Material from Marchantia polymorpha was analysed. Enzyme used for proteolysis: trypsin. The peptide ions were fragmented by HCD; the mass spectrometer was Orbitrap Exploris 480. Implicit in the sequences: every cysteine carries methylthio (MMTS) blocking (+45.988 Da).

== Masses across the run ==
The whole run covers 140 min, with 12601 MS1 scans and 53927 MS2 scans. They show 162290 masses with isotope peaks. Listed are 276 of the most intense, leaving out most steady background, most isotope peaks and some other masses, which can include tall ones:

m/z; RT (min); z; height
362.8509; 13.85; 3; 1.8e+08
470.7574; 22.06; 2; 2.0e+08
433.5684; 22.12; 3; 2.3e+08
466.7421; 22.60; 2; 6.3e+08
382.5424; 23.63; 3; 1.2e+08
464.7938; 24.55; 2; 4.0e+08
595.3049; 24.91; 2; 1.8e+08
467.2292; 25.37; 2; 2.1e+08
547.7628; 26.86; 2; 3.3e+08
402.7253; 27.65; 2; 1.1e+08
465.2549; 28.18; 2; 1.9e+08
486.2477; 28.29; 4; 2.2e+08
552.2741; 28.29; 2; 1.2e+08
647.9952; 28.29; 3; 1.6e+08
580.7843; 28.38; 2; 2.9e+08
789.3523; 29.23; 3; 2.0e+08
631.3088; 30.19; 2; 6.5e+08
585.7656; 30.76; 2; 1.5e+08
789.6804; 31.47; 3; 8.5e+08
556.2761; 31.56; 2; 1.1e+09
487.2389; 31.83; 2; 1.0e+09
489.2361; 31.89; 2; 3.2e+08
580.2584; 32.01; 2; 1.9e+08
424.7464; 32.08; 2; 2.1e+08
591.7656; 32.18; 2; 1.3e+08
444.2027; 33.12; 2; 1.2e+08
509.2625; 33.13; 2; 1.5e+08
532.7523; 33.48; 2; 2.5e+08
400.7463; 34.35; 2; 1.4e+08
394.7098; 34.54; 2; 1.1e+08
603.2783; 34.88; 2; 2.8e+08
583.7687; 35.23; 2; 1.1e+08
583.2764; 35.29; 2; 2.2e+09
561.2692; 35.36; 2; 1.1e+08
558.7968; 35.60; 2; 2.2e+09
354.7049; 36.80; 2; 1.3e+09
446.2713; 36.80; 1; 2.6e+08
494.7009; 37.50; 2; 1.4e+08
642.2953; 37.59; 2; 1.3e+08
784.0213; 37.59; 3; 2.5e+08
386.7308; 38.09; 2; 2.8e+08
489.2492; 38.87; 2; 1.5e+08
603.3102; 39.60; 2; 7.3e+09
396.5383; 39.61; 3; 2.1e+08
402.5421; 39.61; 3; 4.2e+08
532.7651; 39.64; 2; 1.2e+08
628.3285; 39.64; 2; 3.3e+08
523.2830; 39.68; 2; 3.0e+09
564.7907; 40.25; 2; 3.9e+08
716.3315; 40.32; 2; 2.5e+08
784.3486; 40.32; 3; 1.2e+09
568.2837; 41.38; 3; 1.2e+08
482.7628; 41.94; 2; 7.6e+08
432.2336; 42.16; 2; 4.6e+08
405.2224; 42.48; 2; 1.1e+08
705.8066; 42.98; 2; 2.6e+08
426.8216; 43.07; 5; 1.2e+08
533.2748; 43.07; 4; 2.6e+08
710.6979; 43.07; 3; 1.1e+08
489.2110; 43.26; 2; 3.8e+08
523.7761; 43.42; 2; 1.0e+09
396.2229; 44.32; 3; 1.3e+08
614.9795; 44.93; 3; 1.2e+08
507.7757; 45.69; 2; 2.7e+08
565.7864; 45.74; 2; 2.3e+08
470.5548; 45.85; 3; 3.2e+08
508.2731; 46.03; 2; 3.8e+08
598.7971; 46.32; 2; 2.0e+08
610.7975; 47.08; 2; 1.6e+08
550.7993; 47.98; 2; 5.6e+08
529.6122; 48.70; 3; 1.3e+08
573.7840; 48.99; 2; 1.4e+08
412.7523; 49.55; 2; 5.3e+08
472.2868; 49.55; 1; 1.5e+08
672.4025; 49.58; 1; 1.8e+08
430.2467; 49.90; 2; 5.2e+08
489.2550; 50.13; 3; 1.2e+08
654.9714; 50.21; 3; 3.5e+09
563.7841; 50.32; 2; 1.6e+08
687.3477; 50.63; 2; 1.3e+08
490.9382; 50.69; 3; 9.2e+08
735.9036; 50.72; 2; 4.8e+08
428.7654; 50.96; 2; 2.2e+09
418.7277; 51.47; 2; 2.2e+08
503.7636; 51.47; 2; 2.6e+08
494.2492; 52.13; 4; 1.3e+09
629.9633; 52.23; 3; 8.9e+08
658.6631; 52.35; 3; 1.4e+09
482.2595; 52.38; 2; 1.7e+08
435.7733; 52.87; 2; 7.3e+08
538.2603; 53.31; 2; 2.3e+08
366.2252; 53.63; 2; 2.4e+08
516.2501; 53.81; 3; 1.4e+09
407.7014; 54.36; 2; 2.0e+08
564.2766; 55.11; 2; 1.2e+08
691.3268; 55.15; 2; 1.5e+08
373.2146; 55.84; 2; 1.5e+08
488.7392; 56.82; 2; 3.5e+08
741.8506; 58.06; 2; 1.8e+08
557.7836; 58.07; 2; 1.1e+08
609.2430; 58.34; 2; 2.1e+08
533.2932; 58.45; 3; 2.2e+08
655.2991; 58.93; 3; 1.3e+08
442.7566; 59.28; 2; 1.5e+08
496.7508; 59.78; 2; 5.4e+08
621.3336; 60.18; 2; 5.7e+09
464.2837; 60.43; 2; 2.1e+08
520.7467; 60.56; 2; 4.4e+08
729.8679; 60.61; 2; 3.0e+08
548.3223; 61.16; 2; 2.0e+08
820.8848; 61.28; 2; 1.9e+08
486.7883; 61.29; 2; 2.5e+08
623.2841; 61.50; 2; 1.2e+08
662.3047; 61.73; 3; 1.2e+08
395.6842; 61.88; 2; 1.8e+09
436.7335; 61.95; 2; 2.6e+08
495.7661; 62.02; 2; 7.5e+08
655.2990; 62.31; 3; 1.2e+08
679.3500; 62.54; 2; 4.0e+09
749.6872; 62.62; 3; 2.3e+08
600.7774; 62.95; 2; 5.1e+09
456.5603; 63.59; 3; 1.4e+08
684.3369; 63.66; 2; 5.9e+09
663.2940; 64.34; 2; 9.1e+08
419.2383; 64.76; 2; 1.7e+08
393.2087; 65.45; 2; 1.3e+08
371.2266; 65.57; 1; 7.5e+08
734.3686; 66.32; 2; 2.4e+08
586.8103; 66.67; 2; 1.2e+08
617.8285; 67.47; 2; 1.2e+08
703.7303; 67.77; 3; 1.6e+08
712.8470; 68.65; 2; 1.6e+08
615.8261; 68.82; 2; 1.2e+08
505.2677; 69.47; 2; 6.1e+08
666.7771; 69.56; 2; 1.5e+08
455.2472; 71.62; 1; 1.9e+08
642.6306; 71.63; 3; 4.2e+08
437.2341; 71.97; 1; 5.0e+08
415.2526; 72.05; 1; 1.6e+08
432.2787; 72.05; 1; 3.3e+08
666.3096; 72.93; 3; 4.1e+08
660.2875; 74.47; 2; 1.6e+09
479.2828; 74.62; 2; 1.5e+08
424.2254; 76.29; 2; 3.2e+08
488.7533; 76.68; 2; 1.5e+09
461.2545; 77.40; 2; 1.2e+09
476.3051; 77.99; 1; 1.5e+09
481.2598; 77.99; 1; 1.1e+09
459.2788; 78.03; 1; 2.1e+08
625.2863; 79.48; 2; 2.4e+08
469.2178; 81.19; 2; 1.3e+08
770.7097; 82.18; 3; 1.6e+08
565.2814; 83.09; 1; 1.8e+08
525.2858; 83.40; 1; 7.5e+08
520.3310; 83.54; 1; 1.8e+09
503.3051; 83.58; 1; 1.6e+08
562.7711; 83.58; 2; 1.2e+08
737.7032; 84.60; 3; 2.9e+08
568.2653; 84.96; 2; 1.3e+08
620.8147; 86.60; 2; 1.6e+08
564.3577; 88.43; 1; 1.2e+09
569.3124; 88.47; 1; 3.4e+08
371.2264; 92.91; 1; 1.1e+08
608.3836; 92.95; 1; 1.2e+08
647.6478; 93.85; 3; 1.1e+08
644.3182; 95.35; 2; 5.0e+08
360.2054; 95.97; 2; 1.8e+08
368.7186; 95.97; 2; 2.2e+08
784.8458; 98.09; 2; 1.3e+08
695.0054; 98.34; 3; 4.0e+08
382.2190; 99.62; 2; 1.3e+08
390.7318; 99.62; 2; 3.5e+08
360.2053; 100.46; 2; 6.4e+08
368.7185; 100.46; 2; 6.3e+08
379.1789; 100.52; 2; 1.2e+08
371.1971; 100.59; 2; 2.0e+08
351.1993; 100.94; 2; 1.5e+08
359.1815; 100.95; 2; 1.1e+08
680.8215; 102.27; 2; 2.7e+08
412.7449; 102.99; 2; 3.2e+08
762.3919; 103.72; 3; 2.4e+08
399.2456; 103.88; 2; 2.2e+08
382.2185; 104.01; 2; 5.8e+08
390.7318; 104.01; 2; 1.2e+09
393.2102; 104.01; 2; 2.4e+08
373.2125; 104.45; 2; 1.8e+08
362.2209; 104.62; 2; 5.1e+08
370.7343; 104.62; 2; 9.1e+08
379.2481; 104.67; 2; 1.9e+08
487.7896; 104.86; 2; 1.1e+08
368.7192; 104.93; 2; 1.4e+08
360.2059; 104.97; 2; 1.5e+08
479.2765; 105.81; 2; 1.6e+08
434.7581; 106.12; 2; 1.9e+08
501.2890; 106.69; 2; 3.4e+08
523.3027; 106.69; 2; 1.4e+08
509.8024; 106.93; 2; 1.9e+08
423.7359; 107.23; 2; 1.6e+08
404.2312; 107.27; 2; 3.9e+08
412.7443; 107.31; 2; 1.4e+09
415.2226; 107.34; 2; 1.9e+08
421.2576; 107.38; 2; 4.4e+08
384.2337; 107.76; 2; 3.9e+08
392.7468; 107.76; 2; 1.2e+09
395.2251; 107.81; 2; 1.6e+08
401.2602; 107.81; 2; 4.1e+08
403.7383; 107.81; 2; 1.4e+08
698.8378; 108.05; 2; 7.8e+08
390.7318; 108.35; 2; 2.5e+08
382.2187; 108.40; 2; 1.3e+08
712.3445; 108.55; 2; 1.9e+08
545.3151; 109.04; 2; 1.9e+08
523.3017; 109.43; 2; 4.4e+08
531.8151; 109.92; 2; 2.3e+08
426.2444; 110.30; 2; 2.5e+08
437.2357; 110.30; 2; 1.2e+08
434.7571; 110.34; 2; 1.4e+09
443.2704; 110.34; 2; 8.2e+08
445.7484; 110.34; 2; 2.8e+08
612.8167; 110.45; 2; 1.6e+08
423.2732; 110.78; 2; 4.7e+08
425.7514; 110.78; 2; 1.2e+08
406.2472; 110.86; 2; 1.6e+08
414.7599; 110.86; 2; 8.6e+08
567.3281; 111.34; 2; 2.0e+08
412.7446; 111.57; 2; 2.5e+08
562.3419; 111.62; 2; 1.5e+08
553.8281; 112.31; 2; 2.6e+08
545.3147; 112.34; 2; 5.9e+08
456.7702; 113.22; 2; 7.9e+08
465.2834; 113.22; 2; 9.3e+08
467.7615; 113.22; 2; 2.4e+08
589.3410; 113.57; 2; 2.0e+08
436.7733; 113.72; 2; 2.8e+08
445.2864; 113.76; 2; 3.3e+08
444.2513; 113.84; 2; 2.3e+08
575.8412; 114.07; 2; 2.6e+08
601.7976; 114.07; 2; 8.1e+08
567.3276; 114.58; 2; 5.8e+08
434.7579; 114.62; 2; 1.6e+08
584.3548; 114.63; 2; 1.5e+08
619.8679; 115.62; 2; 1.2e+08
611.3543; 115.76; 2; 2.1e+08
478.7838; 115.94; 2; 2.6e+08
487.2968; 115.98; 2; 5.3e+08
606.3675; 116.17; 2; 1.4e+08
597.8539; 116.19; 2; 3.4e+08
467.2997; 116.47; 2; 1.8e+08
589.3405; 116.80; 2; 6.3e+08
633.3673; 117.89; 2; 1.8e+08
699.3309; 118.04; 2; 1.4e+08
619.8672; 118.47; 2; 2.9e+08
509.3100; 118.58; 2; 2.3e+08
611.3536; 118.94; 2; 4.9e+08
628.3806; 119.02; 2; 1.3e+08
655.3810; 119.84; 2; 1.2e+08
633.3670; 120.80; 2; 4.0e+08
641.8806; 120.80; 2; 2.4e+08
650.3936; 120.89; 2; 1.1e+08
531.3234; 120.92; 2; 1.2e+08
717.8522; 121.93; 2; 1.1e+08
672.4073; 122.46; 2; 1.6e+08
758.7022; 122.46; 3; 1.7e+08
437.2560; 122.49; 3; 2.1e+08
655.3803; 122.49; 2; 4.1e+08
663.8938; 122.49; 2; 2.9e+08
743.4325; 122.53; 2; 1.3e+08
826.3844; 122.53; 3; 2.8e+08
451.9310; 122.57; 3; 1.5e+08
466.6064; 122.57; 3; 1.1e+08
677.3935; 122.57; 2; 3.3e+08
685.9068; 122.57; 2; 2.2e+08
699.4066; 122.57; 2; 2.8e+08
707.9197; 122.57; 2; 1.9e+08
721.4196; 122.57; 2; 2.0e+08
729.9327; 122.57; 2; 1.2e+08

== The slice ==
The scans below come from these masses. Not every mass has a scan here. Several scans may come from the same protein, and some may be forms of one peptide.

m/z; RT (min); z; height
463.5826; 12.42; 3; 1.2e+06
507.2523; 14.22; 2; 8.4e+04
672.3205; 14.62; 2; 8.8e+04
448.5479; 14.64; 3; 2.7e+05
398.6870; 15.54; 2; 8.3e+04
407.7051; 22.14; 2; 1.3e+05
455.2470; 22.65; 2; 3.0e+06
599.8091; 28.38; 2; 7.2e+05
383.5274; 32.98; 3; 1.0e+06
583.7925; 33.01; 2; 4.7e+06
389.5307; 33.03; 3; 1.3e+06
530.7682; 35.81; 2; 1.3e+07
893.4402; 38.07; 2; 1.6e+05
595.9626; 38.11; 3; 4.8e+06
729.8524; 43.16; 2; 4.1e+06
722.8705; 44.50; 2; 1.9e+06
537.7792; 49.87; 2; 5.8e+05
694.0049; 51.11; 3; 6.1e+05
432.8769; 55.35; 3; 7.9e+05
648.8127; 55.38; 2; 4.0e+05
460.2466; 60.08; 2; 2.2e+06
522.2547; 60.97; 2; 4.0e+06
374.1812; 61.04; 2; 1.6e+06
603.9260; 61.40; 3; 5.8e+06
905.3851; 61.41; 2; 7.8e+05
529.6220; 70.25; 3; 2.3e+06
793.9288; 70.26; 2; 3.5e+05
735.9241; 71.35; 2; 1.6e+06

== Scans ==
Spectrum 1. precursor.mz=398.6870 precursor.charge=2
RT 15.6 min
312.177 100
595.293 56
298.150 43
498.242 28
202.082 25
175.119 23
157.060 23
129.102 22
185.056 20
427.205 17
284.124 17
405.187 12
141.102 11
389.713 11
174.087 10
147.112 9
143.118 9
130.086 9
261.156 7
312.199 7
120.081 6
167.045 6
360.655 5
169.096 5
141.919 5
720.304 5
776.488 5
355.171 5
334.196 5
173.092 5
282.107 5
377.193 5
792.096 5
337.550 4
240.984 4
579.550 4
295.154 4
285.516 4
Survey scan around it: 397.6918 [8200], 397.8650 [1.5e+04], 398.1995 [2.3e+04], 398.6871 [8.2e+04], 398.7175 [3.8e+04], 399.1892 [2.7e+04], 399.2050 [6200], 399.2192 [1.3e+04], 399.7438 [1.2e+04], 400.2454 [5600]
Peaks accounted for: [(175.119, "y1"), (312.177, "y2"), (427.205, "y3"), (498.242, "y4"), (595.293, "y5"), (298.150, "y5++"), (355.171, "y6++"), (202.082, "b2"), (295.154, "y2-NH3"), (185.056, "b2-NH3"), (282.107, "b3-NH3"), (174.087, "a2"), (141.102, "int(PA-CO)"), (169.096, "int(PA)"), (284.124, "int(PAD)")]
Candidate peptides:
1) SNPADHR [99%]

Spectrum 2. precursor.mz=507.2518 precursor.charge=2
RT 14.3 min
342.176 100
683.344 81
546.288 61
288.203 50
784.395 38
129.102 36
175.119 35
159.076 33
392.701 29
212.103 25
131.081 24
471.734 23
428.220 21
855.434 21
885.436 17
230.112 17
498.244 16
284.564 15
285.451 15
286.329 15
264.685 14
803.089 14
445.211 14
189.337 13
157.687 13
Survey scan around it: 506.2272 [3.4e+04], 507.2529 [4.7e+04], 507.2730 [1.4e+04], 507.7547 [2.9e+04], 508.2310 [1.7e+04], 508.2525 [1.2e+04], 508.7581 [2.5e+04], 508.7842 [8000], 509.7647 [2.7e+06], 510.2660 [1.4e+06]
Peaks accounted for: [(175.119, "y1"), (288.203, "y2"), (546.288, "y4"), (683.344, "y5"), (342.176, "y5++"), (784.395, "y6"), (392.701, "y6++"), (855.434, "y7"), (428.220, "y7++"), (471.734, "y8++"), (159.076, "b2"), (230.112, "b3"), (212.103, "b3-H2O"), (131.081, "a2"), (498.244, "parent-H2O++")]
Candidate peptides:
1) ASATHEEIR [99%]

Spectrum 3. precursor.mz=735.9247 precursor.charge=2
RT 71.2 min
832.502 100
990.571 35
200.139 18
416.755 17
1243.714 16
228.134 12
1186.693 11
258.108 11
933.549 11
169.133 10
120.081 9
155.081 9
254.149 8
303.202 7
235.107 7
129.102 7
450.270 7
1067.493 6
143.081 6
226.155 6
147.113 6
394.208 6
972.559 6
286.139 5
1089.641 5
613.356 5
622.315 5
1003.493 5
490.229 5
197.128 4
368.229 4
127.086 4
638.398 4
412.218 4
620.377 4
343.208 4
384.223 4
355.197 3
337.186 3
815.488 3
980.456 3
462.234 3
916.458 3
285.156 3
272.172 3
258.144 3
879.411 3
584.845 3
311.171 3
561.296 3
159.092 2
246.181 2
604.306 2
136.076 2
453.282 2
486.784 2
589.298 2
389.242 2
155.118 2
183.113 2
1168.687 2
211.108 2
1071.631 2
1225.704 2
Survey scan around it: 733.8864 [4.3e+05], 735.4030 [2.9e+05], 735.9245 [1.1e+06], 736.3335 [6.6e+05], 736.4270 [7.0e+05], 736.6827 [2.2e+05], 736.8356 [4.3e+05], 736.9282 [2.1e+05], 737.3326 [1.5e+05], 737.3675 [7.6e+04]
Peaks accounted for: [(272.172, "y2"), (343.208, "y3"), (638.398, "y6"), (368.229, "y7++"), (832.502, "y8"), (416.755, "y8++"), (933.549, "y9"), (990.571, "y10"), (1089.641, "y11"), (1186.693, "y12"), (1243.714, "y13"), (228.134, "b2"), (285.156, "b3"), (972.559, "y10-H2O"), (486.784, "y10-H2O++"), (1071.631, "y11-H2O"), (1168.687, "y12-H2O"), (584.845, "y12-H2O++"), (1225.704, "y13-H2O"), (613.356, "y13-H2O++"), (211.108, "b2-NH3"), (622.315, "b7-NH3"), (200.139, "a2"), (127.086, "int(GP-CO)"), (155.081, "int(GP)"), (169.133, "int(PV-CO)"), (197.128, "int(PV)"), (254.149, "int(GPV)"), (258.144, "int(VGT)"), (311.171, "int(GPVG)"), (355.197, "int(PVGT)")]
Candidate peptides:
1) NIGPVGTPPPVVAPR [99%]

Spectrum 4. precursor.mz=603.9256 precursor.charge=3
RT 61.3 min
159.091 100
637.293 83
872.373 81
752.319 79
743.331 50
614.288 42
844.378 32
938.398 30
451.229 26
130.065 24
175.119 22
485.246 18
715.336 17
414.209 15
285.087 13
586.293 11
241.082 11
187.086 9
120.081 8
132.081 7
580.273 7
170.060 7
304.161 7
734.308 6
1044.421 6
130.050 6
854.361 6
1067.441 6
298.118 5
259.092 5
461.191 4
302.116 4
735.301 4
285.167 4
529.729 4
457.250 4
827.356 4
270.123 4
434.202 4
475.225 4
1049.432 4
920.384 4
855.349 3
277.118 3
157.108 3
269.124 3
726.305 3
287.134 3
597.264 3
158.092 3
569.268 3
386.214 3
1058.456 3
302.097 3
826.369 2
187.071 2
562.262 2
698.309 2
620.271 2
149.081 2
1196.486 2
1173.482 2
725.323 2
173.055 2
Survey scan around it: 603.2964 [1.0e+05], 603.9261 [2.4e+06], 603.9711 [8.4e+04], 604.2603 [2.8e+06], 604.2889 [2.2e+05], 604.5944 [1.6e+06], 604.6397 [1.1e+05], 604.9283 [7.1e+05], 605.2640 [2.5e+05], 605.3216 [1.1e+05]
Peaks accounted for: [(175.119, "y1"), (304.161, "y2"), (451.229, "y3"), (580.273, "y4"), (637.293, "y5"), (752.319, "y6"), (938.398, "y7"), (1067.441, "y8"), (1196.486, "y9"), (285.167, "b2"), (414.209, "b3"), (485.246, "b4"), (614.288, "b5"), (743.331, "b6"), (872.373, "b7"), (1058.456, "b8"), (529.729, "b8++"), (1173.482, "b9"), (157.108, "y1-H2O"), (158.092, "y1-NH3"), (287.134, "y2-NH3"), (434.202, "y3-NH3"), (562.262, "y4-H2O"), (620.271, "y5-NH3"), (734.308, "y6-H2O"), (920.384, "y7-H2O"), (461.191, "y7-NH3++"), (1049.432, "y8-H2O"), (597.264, "b5-NH3"), (725.323, "b6-H2O"), (726.305, "b6-NH3"), (854.361, "b7-H2O"), (855.349, "b7-NH3"), (386.214, "a3"), (457.250, "a4"), (586.293, "a5"), (715.336, "a6"), (844.378, "a7"), (173.055, "int(DG)"), (187.071, "int(GE)"), (241.082, "int(EE-H2O)"), (259.092, "int(EE)"), (277.118, "int(EF)"), (302.097, "int(DGE)"), (302.116, "int(WD)"), (120.081, "F immonium"), (159.091, "W immonium")]
Candidate peptides:
1) RQEAEEEWDGEFER [99%]

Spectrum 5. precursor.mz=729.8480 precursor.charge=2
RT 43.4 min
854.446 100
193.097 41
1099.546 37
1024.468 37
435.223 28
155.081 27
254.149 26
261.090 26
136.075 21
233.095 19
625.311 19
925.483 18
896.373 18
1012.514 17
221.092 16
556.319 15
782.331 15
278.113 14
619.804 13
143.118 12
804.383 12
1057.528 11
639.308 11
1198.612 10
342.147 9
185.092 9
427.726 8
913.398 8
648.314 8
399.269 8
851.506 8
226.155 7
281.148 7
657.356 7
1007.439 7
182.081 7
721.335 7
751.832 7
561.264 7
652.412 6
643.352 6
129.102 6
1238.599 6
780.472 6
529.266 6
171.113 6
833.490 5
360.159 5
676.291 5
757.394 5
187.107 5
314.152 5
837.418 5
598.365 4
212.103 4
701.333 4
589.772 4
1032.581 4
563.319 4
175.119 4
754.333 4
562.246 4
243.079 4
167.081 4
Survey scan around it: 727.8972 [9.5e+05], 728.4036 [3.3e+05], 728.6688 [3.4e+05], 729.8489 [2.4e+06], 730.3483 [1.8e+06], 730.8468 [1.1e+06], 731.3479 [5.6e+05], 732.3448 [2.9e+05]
Peaks accounted for: [(175.119, "y1"), (556.319, "y6"), (643.352, "y7"), (757.394, "y8"), (854.446, "y9"), (427.726, "y9++"), (925.483, "y10"), (1012.514, "y11"), (1099.546, "y12"), (1198.612, "y13"), (261.090, "b2"), (360.159, "b3"), (837.418, "y9-NH3"), (243.079, "b2-H2O"), (342.147, "b3-H2O"), (233.095, "a2"), (721.335, "parent-NH3++"), (212.103, "int(PGG)")]
Candidate peptides:
1) EMVSSAPNSPGGVAR [90%]

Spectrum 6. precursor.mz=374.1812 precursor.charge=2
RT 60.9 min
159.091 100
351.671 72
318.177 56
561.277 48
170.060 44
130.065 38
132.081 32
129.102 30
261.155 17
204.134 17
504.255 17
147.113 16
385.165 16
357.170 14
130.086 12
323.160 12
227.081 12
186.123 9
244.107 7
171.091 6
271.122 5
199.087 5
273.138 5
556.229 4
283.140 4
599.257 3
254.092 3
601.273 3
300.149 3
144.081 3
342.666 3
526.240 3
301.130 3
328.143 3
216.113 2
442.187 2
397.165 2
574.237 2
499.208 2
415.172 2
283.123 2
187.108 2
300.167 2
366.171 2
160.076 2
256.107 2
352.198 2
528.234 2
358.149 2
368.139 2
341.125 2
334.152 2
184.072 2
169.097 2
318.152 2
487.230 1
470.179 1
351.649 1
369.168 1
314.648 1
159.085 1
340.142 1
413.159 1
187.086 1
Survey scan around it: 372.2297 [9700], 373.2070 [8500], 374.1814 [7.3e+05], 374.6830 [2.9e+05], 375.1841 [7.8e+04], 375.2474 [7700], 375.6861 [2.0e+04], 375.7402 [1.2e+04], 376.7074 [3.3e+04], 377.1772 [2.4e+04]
Peaks accounted for: [(147.113, "y1"), (204.134, "y2"), (261.155, "y3"), (318.177, "y4"), (504.255, "y5"), (561.277, "y6"), (244.107, "b2"), (129.102, "y1-H2O"), (130.086, "y1-NH3"), (186.123, "y2-H2O"), (187.108, "y2-NH3"), (300.167, "y4-H2O"), (487.230, "y5-NH3"), (216.113, "a2"), (301.130, "int(GWG)"), (358.149, "int(GWGG)"), (159.091, "W immonium")]
Candidate peptides:
1) WGWGGGK [99%]

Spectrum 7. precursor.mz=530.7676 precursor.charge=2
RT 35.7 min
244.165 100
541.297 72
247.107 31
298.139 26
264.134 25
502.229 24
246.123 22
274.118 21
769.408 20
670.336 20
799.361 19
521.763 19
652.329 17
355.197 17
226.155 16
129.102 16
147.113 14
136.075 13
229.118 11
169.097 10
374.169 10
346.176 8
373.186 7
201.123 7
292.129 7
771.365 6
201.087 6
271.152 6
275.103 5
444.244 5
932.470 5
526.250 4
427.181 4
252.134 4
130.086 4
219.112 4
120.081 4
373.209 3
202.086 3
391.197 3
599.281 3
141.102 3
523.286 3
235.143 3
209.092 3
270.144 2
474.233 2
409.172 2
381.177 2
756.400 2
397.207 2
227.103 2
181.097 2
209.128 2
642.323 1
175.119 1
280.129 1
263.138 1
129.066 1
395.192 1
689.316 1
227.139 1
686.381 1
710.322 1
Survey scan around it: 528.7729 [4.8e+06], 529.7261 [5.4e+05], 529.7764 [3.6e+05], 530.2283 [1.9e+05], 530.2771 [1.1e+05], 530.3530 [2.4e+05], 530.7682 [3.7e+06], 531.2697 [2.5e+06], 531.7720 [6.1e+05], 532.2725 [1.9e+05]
Peaks accounted for: [(147.113, "y1"), (244.165, "y2"), (373.209, "y3"), (444.244, "y4"), (541.297, "y5"), (271.152, "y5++"), (670.336, "y6"), (769.408, "y7"), (932.470, "y8"), (292.129, "b2"), (391.197, "b3"), (129.102, "y1-H2O"), (130.086, "y1-NH3"), (226.155, "y2-H2O"), (227.139, "y2-NH3"), (355.197, "y3-H2O"), (523.286, "y5-H2O"), (652.329, "y6-H2O"), (274.118, "b2-H2O"), (275.103, "b2-NH3"), (373.186, "b3-H2O"), (374.169, "b3-NH3"), (502.229, "b4-H2O"), (599.281, "b5-H2O"), (799.361, "b7-H2O"), (264.134, "a2"), (521.763, "parent-H2O++"), (141.102, "int(PA-CO)"), (169.097, "int(PA)"), (201.087, "int(AE)"), (201.123, "int(VE-CO)"), (209.092, "int(EP-H2O)"), (227.103, "int(EP)"), (229.118, "int(VE)"), (235.143, "int(YV-CO)"), (263.138, "int(YV)"), (280.129, "int(EPA-H2O)"), (298.139, "int(EPA)"), (395.192, "int(PAEP)"), (397.207, "int(VEPA)"), (427.181, "int(EPAE)"), (136.075, "Y immonium")]
Candidate peptides:
1) QYVEPAEPK [99%]

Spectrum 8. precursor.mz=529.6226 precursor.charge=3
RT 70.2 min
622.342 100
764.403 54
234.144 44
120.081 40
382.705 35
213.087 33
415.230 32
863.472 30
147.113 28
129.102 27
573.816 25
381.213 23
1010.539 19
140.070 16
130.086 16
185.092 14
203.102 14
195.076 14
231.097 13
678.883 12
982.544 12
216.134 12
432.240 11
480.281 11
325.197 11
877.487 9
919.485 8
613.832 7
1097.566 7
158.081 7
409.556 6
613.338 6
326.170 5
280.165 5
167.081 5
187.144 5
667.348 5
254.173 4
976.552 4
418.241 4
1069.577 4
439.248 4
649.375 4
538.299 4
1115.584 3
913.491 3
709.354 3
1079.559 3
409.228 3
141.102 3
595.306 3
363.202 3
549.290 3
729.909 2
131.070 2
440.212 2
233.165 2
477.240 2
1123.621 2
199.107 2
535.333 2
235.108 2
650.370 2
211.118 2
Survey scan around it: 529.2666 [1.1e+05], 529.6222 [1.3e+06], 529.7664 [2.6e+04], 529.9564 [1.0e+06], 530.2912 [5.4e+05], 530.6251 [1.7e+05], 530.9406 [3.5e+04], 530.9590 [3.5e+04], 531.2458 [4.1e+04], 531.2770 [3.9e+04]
Peaks accounted for: [(147.113, "y1"), (234.144, "y2"), (381.213, "y3"), (480.281, "y4"), (595.306, "y5"), (709.354, "y6"), (919.485, "y8"), (538.299, "y9++"), (573.816, "y10++"), (622.342, "y11++"), (415.230, "y11+++"), (678.883, "y12++"), (231.097, "b2"), (129.102, "y1-H2O"), (130.086, "y1-NH3"), (216.134, "y2-H2O"), (363.202, "y3-H2O"), (613.338, "y11-H2O++"), (613.832, "y11-NH3++"), (213.087, "b2-H2O"), (326.170, "b3-H2O"), (203.102, "a2"), (235.108, "int(FS)"), (325.197, "int(PAR)"), (440.212, "int(PLND)"), (535.333, "int(PARPL)"), (649.375, "int(PARPLN)"), (120.081, "F immonium")]
Candidate peptides:
1) ETLPARPLNDVFSK [99%]

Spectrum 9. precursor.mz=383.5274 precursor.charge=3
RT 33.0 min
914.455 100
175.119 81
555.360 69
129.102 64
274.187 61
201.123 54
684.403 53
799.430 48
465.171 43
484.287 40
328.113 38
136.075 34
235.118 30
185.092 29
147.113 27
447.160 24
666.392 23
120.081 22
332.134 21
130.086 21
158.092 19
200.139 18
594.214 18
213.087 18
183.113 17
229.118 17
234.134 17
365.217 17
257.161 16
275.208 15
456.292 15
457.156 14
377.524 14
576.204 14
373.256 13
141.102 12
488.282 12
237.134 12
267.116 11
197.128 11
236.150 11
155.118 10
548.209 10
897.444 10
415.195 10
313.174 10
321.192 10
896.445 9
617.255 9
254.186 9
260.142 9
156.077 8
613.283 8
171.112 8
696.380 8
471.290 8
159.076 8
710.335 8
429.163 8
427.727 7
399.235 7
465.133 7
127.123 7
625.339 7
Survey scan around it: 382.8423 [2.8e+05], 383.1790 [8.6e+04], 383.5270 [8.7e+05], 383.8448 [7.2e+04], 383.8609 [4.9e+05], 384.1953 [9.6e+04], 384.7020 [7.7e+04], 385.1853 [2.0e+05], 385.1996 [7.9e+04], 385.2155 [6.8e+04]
Peaks accounted for: [(175.119, "y1"), (274.187, "y2"), (373.256, "y3"), (456.292, "y4"), (555.360, "y5"), (684.403, "y6"), (799.430, "y7"), (914.455, "y8"), (235.118, "b2"), (465.171, "b4"), (594.214, "b5"), (158.092, "y1-NH3"), (257.161, "y2-NH3"), (666.392, "y6-H2O"), (896.445, "y8-H2O"), (332.134, "b3-H2O"), (447.160, "b4-H2O"), (576.204, "b5-H2O"), (377.524, "parent-H2O+++"), (155.118, "int(VT[Dehydrated]-CO)"), (183.113, "int(VT[Dehydrated])"), (185.092, "int(PD-CO)"), (201.123, "int(EV-CO)"), (213.087, "int(PD)"), (229.118, "int(EV)"), (328.113, "int(PDD)"), (457.156, "int(PDDE)"), (897.444, "y8-H2O iso1")]
Candidate peptides:
1) HPDDEVT[Dehydrated]VVR [90%]

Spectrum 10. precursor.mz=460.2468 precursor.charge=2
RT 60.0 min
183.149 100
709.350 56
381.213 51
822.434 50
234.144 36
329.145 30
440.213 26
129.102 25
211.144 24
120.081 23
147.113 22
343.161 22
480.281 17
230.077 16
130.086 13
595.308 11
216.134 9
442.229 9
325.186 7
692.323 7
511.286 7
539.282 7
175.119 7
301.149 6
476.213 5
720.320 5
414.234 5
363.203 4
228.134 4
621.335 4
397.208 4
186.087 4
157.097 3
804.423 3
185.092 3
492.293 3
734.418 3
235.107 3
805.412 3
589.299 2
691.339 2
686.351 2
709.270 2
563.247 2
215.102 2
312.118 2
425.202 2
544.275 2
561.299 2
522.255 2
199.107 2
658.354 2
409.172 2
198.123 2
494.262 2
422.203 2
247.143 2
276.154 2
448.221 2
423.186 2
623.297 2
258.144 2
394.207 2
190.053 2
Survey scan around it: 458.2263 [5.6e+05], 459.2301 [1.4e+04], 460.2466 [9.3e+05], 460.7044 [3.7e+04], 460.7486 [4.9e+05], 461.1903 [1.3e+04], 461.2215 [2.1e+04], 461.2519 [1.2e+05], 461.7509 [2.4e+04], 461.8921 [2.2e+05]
Compared with scan 8, the neutral mass is about 667.37 Da lighter. Recurring here: that scan's y1, y2, y3, y4, y5 and y6.
Peaks accounted for: [(147.113, "y1"), (234.144, "y2"), (381.213, "y3"), (480.281, "y4"), (595.308, "y5"), (709.350, "y6"), (822.434, "y7"), (211.144, "b2"), (325.186, "b3"), (440.213, "b4"), (539.282, "b5"), (686.351, "b6"), (129.102, "y1-H2O"), (130.086, "y1-NH3"), (216.134, "y2-H2O"), (363.203, "y3-H2O"), (691.339, "y6-H2O"), (692.323, "y6-NH3"), (804.423, "y7-H2O"), (805.412, "y7-NH3"), (422.203, "b4-H2O"), (423.186, "b4-NH3"), (522.255, "b5-NH3"), (183.149, "a2"), (511.286, "a5"), (658.354, "a6"), (215.102, "int(DV)"), (228.134, "int(LN)"), (230.077, "int(ND)"), (235.107, "int(FS)"), (247.143, "int(VF)"), (329.145, "int(NDV)"), (343.161, "int(LND)"), (442.229, "int(LNDV)"), (476.213, "int(NDVF)"), (120.081, "F immonium")]
Candidate peptides:
1) PLNDVFSK [99%]

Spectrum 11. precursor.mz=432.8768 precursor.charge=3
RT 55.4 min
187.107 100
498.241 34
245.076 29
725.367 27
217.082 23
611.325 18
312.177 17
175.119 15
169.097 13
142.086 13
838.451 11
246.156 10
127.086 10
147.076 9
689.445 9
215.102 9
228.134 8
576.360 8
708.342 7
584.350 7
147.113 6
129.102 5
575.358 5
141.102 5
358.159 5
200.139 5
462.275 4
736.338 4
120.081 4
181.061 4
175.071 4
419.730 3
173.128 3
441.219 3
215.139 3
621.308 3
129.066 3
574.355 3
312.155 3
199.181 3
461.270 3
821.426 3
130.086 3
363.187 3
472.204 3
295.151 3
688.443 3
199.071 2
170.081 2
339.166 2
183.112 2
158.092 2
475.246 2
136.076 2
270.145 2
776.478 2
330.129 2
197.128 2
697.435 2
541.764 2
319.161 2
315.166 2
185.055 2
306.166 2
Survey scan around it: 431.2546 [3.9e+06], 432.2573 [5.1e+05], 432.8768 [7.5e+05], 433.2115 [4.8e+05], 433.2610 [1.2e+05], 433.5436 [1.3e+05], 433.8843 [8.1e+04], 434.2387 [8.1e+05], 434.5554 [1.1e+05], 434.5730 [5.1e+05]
Peaks accounted for: [(175.119, "y1"), (312.177, "y2"), (441.219, "y3"), (498.241, "y4"), (611.325, "y5"), (306.166, "y5++"), (725.367, "y6"), (363.187, "y6++"), (838.451, "y7"), (419.730, "y7++"), (541.764, "y9++"), (215.102, "b2"), (330.129, "b3"), (158.092, "y1-NH3"), (295.151, "y2-NH3"), (708.342, "y6-NH3"), (821.426, "y7-NH3"), (475.246, "y8-H2O++"), (187.107, "a2"), (200.139, "int(LN-CO)"), (217.082, "int(DE-CO)"), (228.134, "int(LN)"), (245.076, "int(DE)"), (358.159, "int(DEL)"), (472.204, "int(DELN)")]
Candidate peptides:
1) DVDELNLGEHR [99%]

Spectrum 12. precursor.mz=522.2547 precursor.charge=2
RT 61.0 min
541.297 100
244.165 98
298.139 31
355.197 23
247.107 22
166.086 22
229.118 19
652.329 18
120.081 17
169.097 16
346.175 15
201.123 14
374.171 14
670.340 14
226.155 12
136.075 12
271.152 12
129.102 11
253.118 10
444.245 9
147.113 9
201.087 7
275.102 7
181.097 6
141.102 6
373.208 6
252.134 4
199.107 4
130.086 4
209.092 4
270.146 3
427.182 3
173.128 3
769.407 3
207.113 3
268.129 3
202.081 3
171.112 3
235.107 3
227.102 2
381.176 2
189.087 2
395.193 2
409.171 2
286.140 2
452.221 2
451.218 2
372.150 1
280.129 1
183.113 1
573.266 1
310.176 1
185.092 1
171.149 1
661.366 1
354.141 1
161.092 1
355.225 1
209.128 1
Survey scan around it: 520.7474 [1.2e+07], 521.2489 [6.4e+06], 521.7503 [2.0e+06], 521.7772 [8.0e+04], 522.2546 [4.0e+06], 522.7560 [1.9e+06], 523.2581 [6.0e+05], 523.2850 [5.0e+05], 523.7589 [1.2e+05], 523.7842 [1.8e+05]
Against scan 7, the neutral mass is about 17.03 Da lighter. Shared peaks include that scan's y1, y2, y3, y4, y5, y5++, y6 and y7. Moved by the same mass: scan 7's b2 to 275.102, b3 to 374.171.
Peaks accounted for: [(147.113, "y1"), (244.165, "y2"), (373.208, "y3"), (444.245, "y4"), (541.297, "y5"), (271.152, "y5++"), (670.340, "y6"), (769.407, "y7"), (275.102, "b2"), (374.171, "b3"), (129.102, "y1-H2O"), (130.086, "y1-NH3"), (226.155, "y2-H2O"), (355.197, "y3-H2O"), (652.329, "y6-H2O"), (247.107, "a2"), (346.175, "a3"), (141.102, "int(PA-CO)"), (169.097, "int(PA)"), (199.107, "int(EP-CO)"), (201.087, "int(AE)"), (201.123, "int(VE-CO)"), (209.092, "int(EP-H2O)"), (227.102, "int(EP)"), (229.118, "int(VE)"), (280.129, "int(EPA-H2O)"), (298.139, "int(EPA)"), (395.193, "int(PAEP)"), (427.182, "int(EPAE)"), (136.075, "Y immonium")]
Candidate peptides:
1) [Gln->pyro-Glu]-QYVEPAEPK [99%]

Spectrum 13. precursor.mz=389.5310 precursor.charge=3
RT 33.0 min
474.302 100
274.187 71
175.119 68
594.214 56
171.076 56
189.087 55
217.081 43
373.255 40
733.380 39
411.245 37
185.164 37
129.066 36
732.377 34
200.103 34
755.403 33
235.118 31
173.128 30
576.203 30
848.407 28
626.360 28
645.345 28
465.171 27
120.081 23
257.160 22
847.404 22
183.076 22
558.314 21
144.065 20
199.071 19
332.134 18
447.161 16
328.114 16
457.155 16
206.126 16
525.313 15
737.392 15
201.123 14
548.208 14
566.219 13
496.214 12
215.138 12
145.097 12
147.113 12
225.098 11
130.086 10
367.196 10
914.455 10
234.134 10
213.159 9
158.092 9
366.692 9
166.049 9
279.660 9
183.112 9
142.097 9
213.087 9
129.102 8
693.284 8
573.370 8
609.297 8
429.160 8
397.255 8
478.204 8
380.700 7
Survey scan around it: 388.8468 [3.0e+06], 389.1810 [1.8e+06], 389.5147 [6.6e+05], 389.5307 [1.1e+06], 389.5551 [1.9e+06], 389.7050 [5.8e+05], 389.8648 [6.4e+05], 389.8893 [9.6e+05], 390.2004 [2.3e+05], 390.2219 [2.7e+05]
Compared with scan 9, the neutral mass is about 18.01 Da heavier. Recurring here: that scan's b2, b4, b5, y1, y2 and y3. Moved by the same mass: scan 9's y4 to 474.302, y5 to 573.370.
Peaks accounted for: [(175.119, "y1"), (274.187, "y2"), (373.255, "y3"), (474.302, "y4"), (573.370, "y5"), (235.118, "b2"), (465.171, "b4"), (594.214, "b5"), (693.284, "b6"), (158.092, "y1-NH3"), (257.160, "y2-NH3"), (914.455, "y8-H2O"), (332.134, "b3-H2O"), (447.161, "b4-H2O"), (576.203, "b5-H2O"), (566.219, "a5"), (328.114, "int(PDD)"), (457.155, "int(PDDE)")]
Candidate peptides:
1) HPDDEVTVVR [99%]
Likely co-fragmented peptide: TDTDSSFHVR (3+), giving b2 217.081, y3 411.245, y4 558.314, y5 645.345, y6 732.377, y7 847.404

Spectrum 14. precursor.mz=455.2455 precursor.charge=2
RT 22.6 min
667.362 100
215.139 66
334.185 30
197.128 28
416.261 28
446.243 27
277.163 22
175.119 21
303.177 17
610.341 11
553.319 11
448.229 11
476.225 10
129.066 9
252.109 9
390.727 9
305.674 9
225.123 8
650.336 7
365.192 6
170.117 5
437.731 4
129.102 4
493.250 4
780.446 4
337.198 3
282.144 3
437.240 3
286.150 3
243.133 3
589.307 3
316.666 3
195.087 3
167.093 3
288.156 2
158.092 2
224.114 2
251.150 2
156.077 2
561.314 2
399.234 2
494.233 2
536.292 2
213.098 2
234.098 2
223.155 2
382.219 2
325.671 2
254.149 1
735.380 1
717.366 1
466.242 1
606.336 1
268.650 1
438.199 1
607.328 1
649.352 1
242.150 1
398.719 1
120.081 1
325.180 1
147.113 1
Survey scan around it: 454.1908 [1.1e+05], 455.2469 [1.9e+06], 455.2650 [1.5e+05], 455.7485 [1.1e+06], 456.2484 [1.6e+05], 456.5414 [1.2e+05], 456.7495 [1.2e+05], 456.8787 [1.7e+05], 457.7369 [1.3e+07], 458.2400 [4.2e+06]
Peaks accounted for: [(175.119, "y1"), (303.177, "y2"), (416.261, "y3"), (553.319, "y4"), (277.163, "y4++"), (610.341, "y5"), (305.674, "y5++"), (667.362, "y6"), (334.185, "y6++"), (780.446, "y7"), (390.727, "y7++"), (243.133, "b2"), (494.233, "b5"), (735.380, "b7"), (158.092, "y1-NH3"), (286.150, "y2-NH3"), (399.234, "y3-NH3"), (536.292, "y4-NH3"), (268.650, "y4-NH3++"), (650.336, "y6-NH3"), (325.671, "y6-NH3++"), (225.123, "b2-H2O"), (282.144, "b3-H2O"), (476.225, "b5-H2O"), (589.307, "b6-H2O"), (717.366, "b7-H2O"), (215.139, "a2"), (466.242, "a5"), (446.243, "parent-H2O++"), (167.093, "int(GH-CO)"), (195.087, "int(GH)"), (223.155, "int(HL-CO)"), (242.150, "int(LQ)"), (251.150, "int(HL)"), (252.109, "int(GGH)"), (365.192, "int(IGGH)")]
Candidate peptides:
1) EIGGHLQR [90%]

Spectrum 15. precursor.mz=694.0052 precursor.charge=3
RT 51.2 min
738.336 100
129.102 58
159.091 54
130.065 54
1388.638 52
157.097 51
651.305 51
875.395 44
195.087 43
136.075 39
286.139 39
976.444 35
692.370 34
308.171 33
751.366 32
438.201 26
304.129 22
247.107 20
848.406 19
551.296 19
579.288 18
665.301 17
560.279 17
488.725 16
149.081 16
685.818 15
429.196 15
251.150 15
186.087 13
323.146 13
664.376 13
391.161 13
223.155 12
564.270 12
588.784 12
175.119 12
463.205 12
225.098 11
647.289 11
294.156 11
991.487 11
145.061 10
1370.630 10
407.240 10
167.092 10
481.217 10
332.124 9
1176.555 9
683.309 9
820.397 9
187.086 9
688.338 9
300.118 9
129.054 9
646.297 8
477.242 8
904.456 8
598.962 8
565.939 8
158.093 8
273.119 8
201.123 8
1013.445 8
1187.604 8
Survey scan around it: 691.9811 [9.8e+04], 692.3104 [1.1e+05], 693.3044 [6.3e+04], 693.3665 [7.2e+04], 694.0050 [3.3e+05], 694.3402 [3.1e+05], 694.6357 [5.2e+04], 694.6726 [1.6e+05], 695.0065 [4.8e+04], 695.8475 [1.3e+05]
Peaks accounted for: [(175.119, "y1"), (477.242, "y4"), (564.270, "y5"), (651.305, "y6"), (738.336, "y7"), (875.395, "y8"), (438.201, "y8++"), (976.444, "y9"), (488.725, "y9++"), (1176.555, "y11"), (588.784, "y11++"), (646.297, "y12++"), (1388.638, "y13"), (751.366, "y14++"), (848.406, "y16++"), (598.962, "y17+++"), (157.097, "b2"), (286.139, "b3"), (579.288, "b6"), (692.370, "b7"), (904.456, "b9"), (991.487, "b10"), (158.093, "y1-NH3"), (429.196, "y8-H2O++"), (1370.630, "y13-H2O"), (685.818, "y13-H2O++"), (1187.604, "b12-H2O"), (129.102, "a2"), (551.296, "a6"), (664.376, "a7"), (167.092, "int(GH-CO)"), (195.087, "int(GH)"), (201.123, "int(SI)"), (223.155, "int(HL-CO)"), (225.098, "int(HS)"), (251.150, "int(HL)"), (294.156, "int(VGH)"), (300.118, "int(PDS)"), (308.171, "int(GHL)"), (407.240, "int(VGHL)")]
Candidate peptides:
1) GVEVGHLPDSITHSSSSQSR [99%]

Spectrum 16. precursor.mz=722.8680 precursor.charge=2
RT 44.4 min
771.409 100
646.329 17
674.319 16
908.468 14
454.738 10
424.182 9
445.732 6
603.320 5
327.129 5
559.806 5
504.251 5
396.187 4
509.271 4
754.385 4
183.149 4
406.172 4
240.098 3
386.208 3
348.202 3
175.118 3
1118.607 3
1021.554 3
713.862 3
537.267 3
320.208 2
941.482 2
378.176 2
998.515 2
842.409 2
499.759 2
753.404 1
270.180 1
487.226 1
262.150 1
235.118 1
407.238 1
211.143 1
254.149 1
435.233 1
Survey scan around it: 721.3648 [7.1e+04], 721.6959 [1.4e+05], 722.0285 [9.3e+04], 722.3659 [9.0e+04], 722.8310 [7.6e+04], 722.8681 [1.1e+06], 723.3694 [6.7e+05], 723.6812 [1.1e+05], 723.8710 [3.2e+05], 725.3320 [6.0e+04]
Peaks accounted for: [(175.118, "y1"), (262.150, "y2"), (504.251, "y4"), (603.320, "y5"), (771.409, "y7"), (386.208, "y7++"), (908.468, "y8"), (454.738, "y8++"), (1021.554, "y9"), (1118.607, "y10"), (559.806, "y10++"), (240.098, "b2"), (327.129, "b3"), (424.182, "b4"), (537.267, "b5"), (674.319, "b6"), (842.409, "b8"), (941.482, "b9"), (487.226, "y4-NH3"), (753.404, "y7-H2O"), (754.385, "y7-NH3"), (445.732, "y8-H2O++"), (406.172, "b4-H2O"), (396.187, "a4"), (509.271, "a5"), (646.329, "a6"), (713.862, "parent-H2O++"), (183.149, "int(PL-CO)"), (211.143, "int(PL)"), (235.118, "int(HP)"), (348.202, "int(PLH)"), (435.233, "int(SPLH)")]
Candidate peptides:
1) [Gln->pyro-Glu]-QQSPLHPAVNQSR [99%]

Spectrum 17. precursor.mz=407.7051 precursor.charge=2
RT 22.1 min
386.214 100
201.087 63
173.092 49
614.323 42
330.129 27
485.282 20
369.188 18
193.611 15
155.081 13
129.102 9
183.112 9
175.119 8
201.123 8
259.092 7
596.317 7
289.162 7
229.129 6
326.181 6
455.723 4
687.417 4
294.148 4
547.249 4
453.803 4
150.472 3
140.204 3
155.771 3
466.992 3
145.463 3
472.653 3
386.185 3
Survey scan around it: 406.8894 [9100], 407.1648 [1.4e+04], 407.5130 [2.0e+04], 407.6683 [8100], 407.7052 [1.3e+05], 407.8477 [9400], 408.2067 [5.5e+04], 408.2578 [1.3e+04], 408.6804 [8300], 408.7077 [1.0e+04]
Peaks accounted for: [(175.119, "y1"), (289.162, "y3"), (386.214, "y4"), (193.611, "y4++"), (485.282, "y5"), (614.323, "y6"), (201.087, "b2"), (330.129, "b3"), (369.188, "y4-NH3"), (596.317, "y6-H2O"), (173.092, "a2"), (155.081, "int(PG)"), (259.092, "int(EE)")]
Candidate peptides:
1) AEEVPGGR [99%]

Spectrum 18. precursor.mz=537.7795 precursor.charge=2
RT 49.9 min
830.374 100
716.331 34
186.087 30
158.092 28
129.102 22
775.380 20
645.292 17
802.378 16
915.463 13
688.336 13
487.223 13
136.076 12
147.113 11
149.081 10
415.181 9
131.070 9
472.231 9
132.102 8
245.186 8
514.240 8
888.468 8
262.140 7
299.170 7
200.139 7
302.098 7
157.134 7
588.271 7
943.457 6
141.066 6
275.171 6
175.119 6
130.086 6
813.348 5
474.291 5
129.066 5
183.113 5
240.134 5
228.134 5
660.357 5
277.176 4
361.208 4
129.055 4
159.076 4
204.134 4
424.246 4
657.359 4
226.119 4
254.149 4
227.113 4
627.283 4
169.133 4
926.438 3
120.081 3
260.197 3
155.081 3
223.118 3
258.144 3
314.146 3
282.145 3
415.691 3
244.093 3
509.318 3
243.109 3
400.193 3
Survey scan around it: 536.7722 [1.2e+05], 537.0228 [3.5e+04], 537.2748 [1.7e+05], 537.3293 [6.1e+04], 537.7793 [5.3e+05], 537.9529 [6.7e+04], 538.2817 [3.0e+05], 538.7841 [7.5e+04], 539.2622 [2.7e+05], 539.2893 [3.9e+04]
Peaks accounted for: [(132.102, "y1"), (245.186, "y2"), (487.223, "b4"), (588.271, "b5"), (645.292, "b6"), (716.331, "b7"), (830.374, "b8"), (415.691, "b8++"), (943.457, "b9"), (472.231, "b9++"), (227.113, "b2-NH3"), (627.283, "b6-H2O"), (314.146, "b6-H2O++"), (813.348, "b8-NH3"), (926.438, "b9-NH3"), (688.336, "a7"), (802.378, "a8"), (915.463, "a9"), (243.109, "int(GAN)"), (299.170, "int(ANL)"), (400.193, "int(RQD)")]
Candidate peptides:
1) SRQDTGANLL [99%]

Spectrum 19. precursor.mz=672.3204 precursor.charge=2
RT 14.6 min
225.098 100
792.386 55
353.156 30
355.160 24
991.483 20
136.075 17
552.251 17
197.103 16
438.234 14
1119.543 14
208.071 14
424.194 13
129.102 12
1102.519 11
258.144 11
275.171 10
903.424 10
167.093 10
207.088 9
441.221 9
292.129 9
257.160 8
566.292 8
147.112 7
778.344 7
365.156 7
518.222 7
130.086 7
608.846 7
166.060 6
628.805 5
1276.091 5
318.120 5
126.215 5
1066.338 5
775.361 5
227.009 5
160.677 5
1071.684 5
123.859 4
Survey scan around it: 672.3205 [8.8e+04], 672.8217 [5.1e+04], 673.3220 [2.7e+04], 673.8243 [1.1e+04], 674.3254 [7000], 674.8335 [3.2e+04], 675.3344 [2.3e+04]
Peaks accounted for: [(147.112, "y1"), (275.171, "y2"), (438.234, "y3"), (566.292, "y4"), (792.386, "y6"), (991.483, "y8"), (1119.543, "y9"), (628.805, "y10++"), (225.098, "b2"), (353.156, "b3"), (424.194, "b4"), (552.251, "b5"), (778.344, "b7"), (129.102, "y1-H2O"), (130.086, "y1-NH3"), (257.160, "y2-H2O"), (258.144, "y2-NH3"), (775.361, "y6-NH3"), (903.424, "y7-NH3"), (1102.519, "y9-NH3"), (207.088, "b2-H2O"), (197.103, "a2"), (292.129, "int(QY)"), (355.160, "int(QPE)"), (518.222, "int(PEQY)"), (136.075, "Y immonium")]
Candidate peptides:
1) SHQAQPEQYQK [99%]

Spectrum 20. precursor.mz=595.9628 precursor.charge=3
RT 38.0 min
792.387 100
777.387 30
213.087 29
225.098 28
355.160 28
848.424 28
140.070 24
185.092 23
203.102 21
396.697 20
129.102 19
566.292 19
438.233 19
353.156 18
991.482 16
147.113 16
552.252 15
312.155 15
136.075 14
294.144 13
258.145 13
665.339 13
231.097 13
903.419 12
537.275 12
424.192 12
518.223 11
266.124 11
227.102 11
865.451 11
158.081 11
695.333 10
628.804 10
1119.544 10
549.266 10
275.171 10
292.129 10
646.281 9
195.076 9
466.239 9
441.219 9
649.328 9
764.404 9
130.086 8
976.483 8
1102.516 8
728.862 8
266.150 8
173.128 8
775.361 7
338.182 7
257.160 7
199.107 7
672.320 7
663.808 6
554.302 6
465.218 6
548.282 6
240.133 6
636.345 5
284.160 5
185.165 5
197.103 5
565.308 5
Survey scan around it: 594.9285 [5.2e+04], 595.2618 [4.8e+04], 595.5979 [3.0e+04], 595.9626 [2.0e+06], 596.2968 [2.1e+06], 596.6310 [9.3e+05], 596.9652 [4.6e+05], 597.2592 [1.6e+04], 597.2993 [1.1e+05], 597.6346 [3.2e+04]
Relative to scan 19, this peptide measures about 442.24 Da heavier. The peaks in common include that scan's y1, y2, y3, y4, y6, y8, y9 and y10++.
Peaks accounted for: [(147.113, "y1"), (275.171, "y2"), (438.233, "y3"), (566.292, "y4"), (695.333, "y5"), (792.387, "y6"), (396.697, "y6++"), (991.482, "y8"), (1119.544, "y9"), (628.804, "y10++"), (672.320, "y11++"), (728.862, "y12++"), (231.097, "b2"), (129.102, "y1-H2O"), (130.086, "y1-NH3"), (257.160, "y2-H2O"), (258.145, "y2-NH3"), (548.282, "y4-H2O"), (549.266, "y4-NH3"), (775.361, "y6-NH3"), (903.419, "y7-NH3"), (1102.516, "y9-NH3"), (663.808, "y11-NH3++"), (213.087, "b2-H2O"), (312.155, "b3-H2O"), (649.328, "b6-H2O"), (777.387, "b7-H2O"), (848.424, "b8-H2O"), (976.483, "b9-H2O"), (537.275, "b10-H2O++"), (203.102, "a2"), (197.103, "int(SH-CO)"), (199.107, "int(PE-CO)"), (225.098, "int(SH)"), (227.102, "int(PE)"), (266.124, "int(HQ)"), (292.129, "int(QY)"), (338.182, "int(LSH)"), (353.156, "int(SHQ)"), (355.160, "int(QPE)"), (424.192, "int(SHQA)"), (465.218, "int(HQAQ)"), (466.239, "int(LSHQ)"), (518.223, "int(PEQY)"), (646.281, "int(PEQYQ)"), (136.075, "Y immonium")]
Candidate peptides:
1) ETVLSHQAQPEQYQK [99%]

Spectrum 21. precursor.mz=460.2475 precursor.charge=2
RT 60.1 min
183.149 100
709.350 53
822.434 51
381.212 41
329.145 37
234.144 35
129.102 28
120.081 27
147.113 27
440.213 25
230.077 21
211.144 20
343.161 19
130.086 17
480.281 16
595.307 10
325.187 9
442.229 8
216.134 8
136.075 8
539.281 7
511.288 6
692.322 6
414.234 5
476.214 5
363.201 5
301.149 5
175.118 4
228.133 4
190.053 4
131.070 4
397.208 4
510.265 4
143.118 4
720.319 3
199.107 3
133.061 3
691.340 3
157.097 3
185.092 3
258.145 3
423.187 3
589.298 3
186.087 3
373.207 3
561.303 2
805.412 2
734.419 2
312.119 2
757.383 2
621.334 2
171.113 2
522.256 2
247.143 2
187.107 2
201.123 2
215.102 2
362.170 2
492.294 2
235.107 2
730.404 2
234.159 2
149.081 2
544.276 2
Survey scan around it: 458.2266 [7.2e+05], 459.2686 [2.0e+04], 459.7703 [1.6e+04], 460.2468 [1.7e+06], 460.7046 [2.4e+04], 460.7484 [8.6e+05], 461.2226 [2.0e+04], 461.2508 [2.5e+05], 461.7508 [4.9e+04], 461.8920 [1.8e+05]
The same precursor as scan 10 and at about the same time. Shared peaks include that scan's b5, y1, y2, y3, y4, y5, y6 and y7.
Peaks accounted for: [(147.113, "y1"), (234.144, "y2"), (381.212, "y3"), (480.281, "y4"), (595.307, "y5"), (709.350, "y6"), (822.434, "y7"), (211.144, "b2"), (325.187, "b3"), (440.213, "b4"), (539.281, "b5"), (129.102, "y1-H2O"), (130.086, "y1-NH3"), (216.134, "y2-H2O"), (363.201, "y3-H2O"), (691.340, "y6-H2O"), (692.322, "y6-NH3"), (805.412, "y7-NH3"), (423.187, "b4-NH3"), (522.256, "b5-NH3"), (183.149, "a2"), (511.288, "a5"), (187.107, "int(DV-CO)"), (215.102, "int(DV)"), (228.133, "int(LN)"), (230.077, "int(ND)"), (235.107, "int(FS)"), (247.143, "int(VF)"), (329.145, "int(NDV)"), (343.161, "int(LND)"), (362.170, "int(DVF)"), (442.229, "int(LNDV)"), (476.214, "int(NDVF)"), (120.081, "F immonium")]
Candidate peptides:
1) PLNDVFSK [99%]

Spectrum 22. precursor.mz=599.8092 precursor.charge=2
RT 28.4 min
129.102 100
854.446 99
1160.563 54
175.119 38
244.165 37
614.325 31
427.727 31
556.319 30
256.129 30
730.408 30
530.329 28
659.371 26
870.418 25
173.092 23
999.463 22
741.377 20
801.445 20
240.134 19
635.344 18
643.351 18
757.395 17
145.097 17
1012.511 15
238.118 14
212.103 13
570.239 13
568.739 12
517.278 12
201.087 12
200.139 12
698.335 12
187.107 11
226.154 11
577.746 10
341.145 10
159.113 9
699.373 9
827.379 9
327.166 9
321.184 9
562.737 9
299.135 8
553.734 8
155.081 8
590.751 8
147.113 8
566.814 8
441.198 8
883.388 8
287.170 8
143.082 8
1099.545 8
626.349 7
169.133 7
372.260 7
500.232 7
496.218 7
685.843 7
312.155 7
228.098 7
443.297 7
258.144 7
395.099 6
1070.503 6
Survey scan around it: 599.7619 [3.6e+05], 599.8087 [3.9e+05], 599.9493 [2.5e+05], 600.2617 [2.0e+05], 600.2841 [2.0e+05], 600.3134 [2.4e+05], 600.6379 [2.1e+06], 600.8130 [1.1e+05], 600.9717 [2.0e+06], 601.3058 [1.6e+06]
Relative to scan 5, this peptide measures about 260.08 Da lighter. Recurring here: scan 5's y1, y6, y7, y8, y9, y9++, y11 and y12.
Peaks accounted for: [(175.119, "y1"), (556.319, "y6"), (643.351, "y7"), (757.395, "y8"), (854.446, "y9"), (427.727, "y9++"), (1012.511, "y11"), (1099.545, "y12"), (187.107, "b2"), (256.129, "b3-H2O"), (327.166, "b4-H2O"), (159.113, "a2"), (212.103, "int(PGG)"), (299.135, "int(PNS)")]
Candidate peptides:
1) VSSAPNSPGGVAR [99%]

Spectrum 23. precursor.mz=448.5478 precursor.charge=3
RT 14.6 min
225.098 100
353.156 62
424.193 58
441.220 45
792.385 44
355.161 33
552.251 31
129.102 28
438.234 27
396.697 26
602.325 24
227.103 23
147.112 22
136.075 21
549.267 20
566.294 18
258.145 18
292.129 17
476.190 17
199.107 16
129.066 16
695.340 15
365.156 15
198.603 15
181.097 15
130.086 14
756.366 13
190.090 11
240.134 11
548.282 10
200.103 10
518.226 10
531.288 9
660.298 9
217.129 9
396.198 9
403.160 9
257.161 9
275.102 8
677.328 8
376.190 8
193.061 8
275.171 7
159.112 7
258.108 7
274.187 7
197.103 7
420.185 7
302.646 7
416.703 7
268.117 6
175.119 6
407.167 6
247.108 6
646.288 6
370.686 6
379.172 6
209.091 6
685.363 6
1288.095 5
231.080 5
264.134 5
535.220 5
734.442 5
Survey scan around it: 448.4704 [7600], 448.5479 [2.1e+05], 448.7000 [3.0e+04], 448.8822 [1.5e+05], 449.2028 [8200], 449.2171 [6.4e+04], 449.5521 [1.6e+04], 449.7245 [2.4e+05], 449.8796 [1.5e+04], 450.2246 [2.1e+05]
The same neutral mass as scan 19, in a different charge state and at about the same time. Recurring here: scan 19's b3, b4, b5, y1, y2, y3, y4 and y6.
Peaks accounted for: [(147.112, "y1"), (275.171, "y2"), (438.234, "y3"), (566.294, "y4"), (695.340, "y5"), (792.385, "y6"), (396.697, "y6++"), (225.098, "b2"), (353.156, "b3"), (424.193, "b4"), (552.251, "b5"), (129.102, "y1-H2O"), (130.086, "y1-NH3"), (257.161, "y2-H2O"), (258.145, "y2-NH3"), (548.282, "y4-H2O"), (549.267, "y4-NH3"), (677.328, "y5-H2O"), (407.167, "b4-NH3"), (535.220, "b5-NH3"), (268.117, "b5-NH3++"), (197.103, "a2"), (396.198, "a4"), (199.107, "int(PE-CO)"), (200.103, "int(QA)"), (209.091, "int(PE-H2O)"), (227.103, "int(PE)"), (258.108, "int(EQ)"), (264.134, "int(QY-CO)"), (292.129, "int(QY)"), (355.161, "int(QPE)"), (420.185, "int(QYQ)"), (518.226, "int(PEQY)"), (136.075, "Y immonium")]
Candidate peptides:
1) SHQAQPEQYQK [99%]

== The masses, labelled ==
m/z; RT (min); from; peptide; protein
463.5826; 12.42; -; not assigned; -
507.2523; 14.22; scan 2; ASATHEEIR; LysM domain-containing protein (A0A176VD03)
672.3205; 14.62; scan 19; SHQAQPEQYQK; LysM domain-containing protein (A0A176VD03)
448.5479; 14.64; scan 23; SHQAQPEQYQK; LysM domain-containing protein (A0A176VD03)
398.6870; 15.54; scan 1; SNPADHR; LysM domain-containing protein (A0A176VD03)
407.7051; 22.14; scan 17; AEEVPGGR; LysM domain-containing protein (A0A176VD03)
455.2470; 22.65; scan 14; EIGGHLQR; LysM domain-containing protein (A0A176VD03)
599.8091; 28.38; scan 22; VSSAPNSPGGVAR; LysM domain-containing protein (A0A176VD03)
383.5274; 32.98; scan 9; HPDDEVT[Dehydrated]VVR; LysM domain-containing protein (A0A176VD03)
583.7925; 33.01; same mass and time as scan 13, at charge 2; HPDDEVTVVR; LysM domain-containing protein (A0A176VD03)
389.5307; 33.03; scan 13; HPDDEVTVVR; LysM domain-containing protein (A0A176VD03)
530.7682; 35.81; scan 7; QYVEPAEPK; LysM domain-containing protein (A0A176VD03)
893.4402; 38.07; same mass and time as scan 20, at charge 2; ETVLSHQAQPEQYQK; LysM domain-containing protein (A0A176VD03)
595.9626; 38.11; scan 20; ETVLSHQAQPEQYQK; LysM domain-containing protein (A0A176VD03)
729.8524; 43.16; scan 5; EMVSSAPNSPGGVAR; LysM domain-containing protein (A0A176VD03)
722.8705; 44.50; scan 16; [Gln->pyro-Glu]-QQSPLHPAVNQSR; LysM domain-containing protein (A0A176VD03)
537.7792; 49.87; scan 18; SRQDTGANLL; LysM domain-containing protein (A0A176VD03)
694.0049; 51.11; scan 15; GVEVGHLPDSITHSSSSQSR; LysM domain-containing protein (A0A176VD03)
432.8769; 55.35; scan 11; DVDELNLGEHR; LysM domain-containing protein (A0A176VD03)
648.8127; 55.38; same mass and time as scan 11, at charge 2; DVDELNLGEHR; LysM domain-containing protein (A0A176VD03)
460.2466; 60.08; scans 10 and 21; PLNDVFSK; LysM domain-containing protein (A0A176VD03)
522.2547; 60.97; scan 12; [Gln->pyro-Glu]-QYVEPAEPK; LysM domain-containing protein (A0A176VD03)
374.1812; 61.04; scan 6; WGWGGGK; LysM domain-containing protein (A0A176VD03)
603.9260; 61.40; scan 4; RQEAEEEWDGEFER; LysM domain-containing protein (A0A176VD03)
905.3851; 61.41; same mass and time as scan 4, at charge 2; RQEAEEEWDGEFER; LysM domain-containing protein (A0A176VD03)
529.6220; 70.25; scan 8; ETLPARPLNDVFSK; LysM domain-containing protein (A0A176VD03)
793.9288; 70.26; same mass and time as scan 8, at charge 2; ETLPARPLNDVFSK; LysM domain-containing protein (A0A176VD03)
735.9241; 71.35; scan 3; NIGPVGTPPPVVAPR; LysM domain-containing protein (A0A176VD03)

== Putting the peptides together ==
- Scans 1, 2, 3, 4, 5, 6, 7, 8, 9, 10, 11, 12, 13, 14, 15, 16, 17, 18, 19, 20, 21, 22 and 23: 19 peptides of LysM domain-containing protein (AXG93_4448s1050, A0A176VD03). These scans cover residues 222-228, 230-254, 272-286, 288-295, 297-310, 527-537, 672-678, 721-729, 759-778, 871-898, 949-958, 999-1020 and 1030-1038 of its 1783 residues.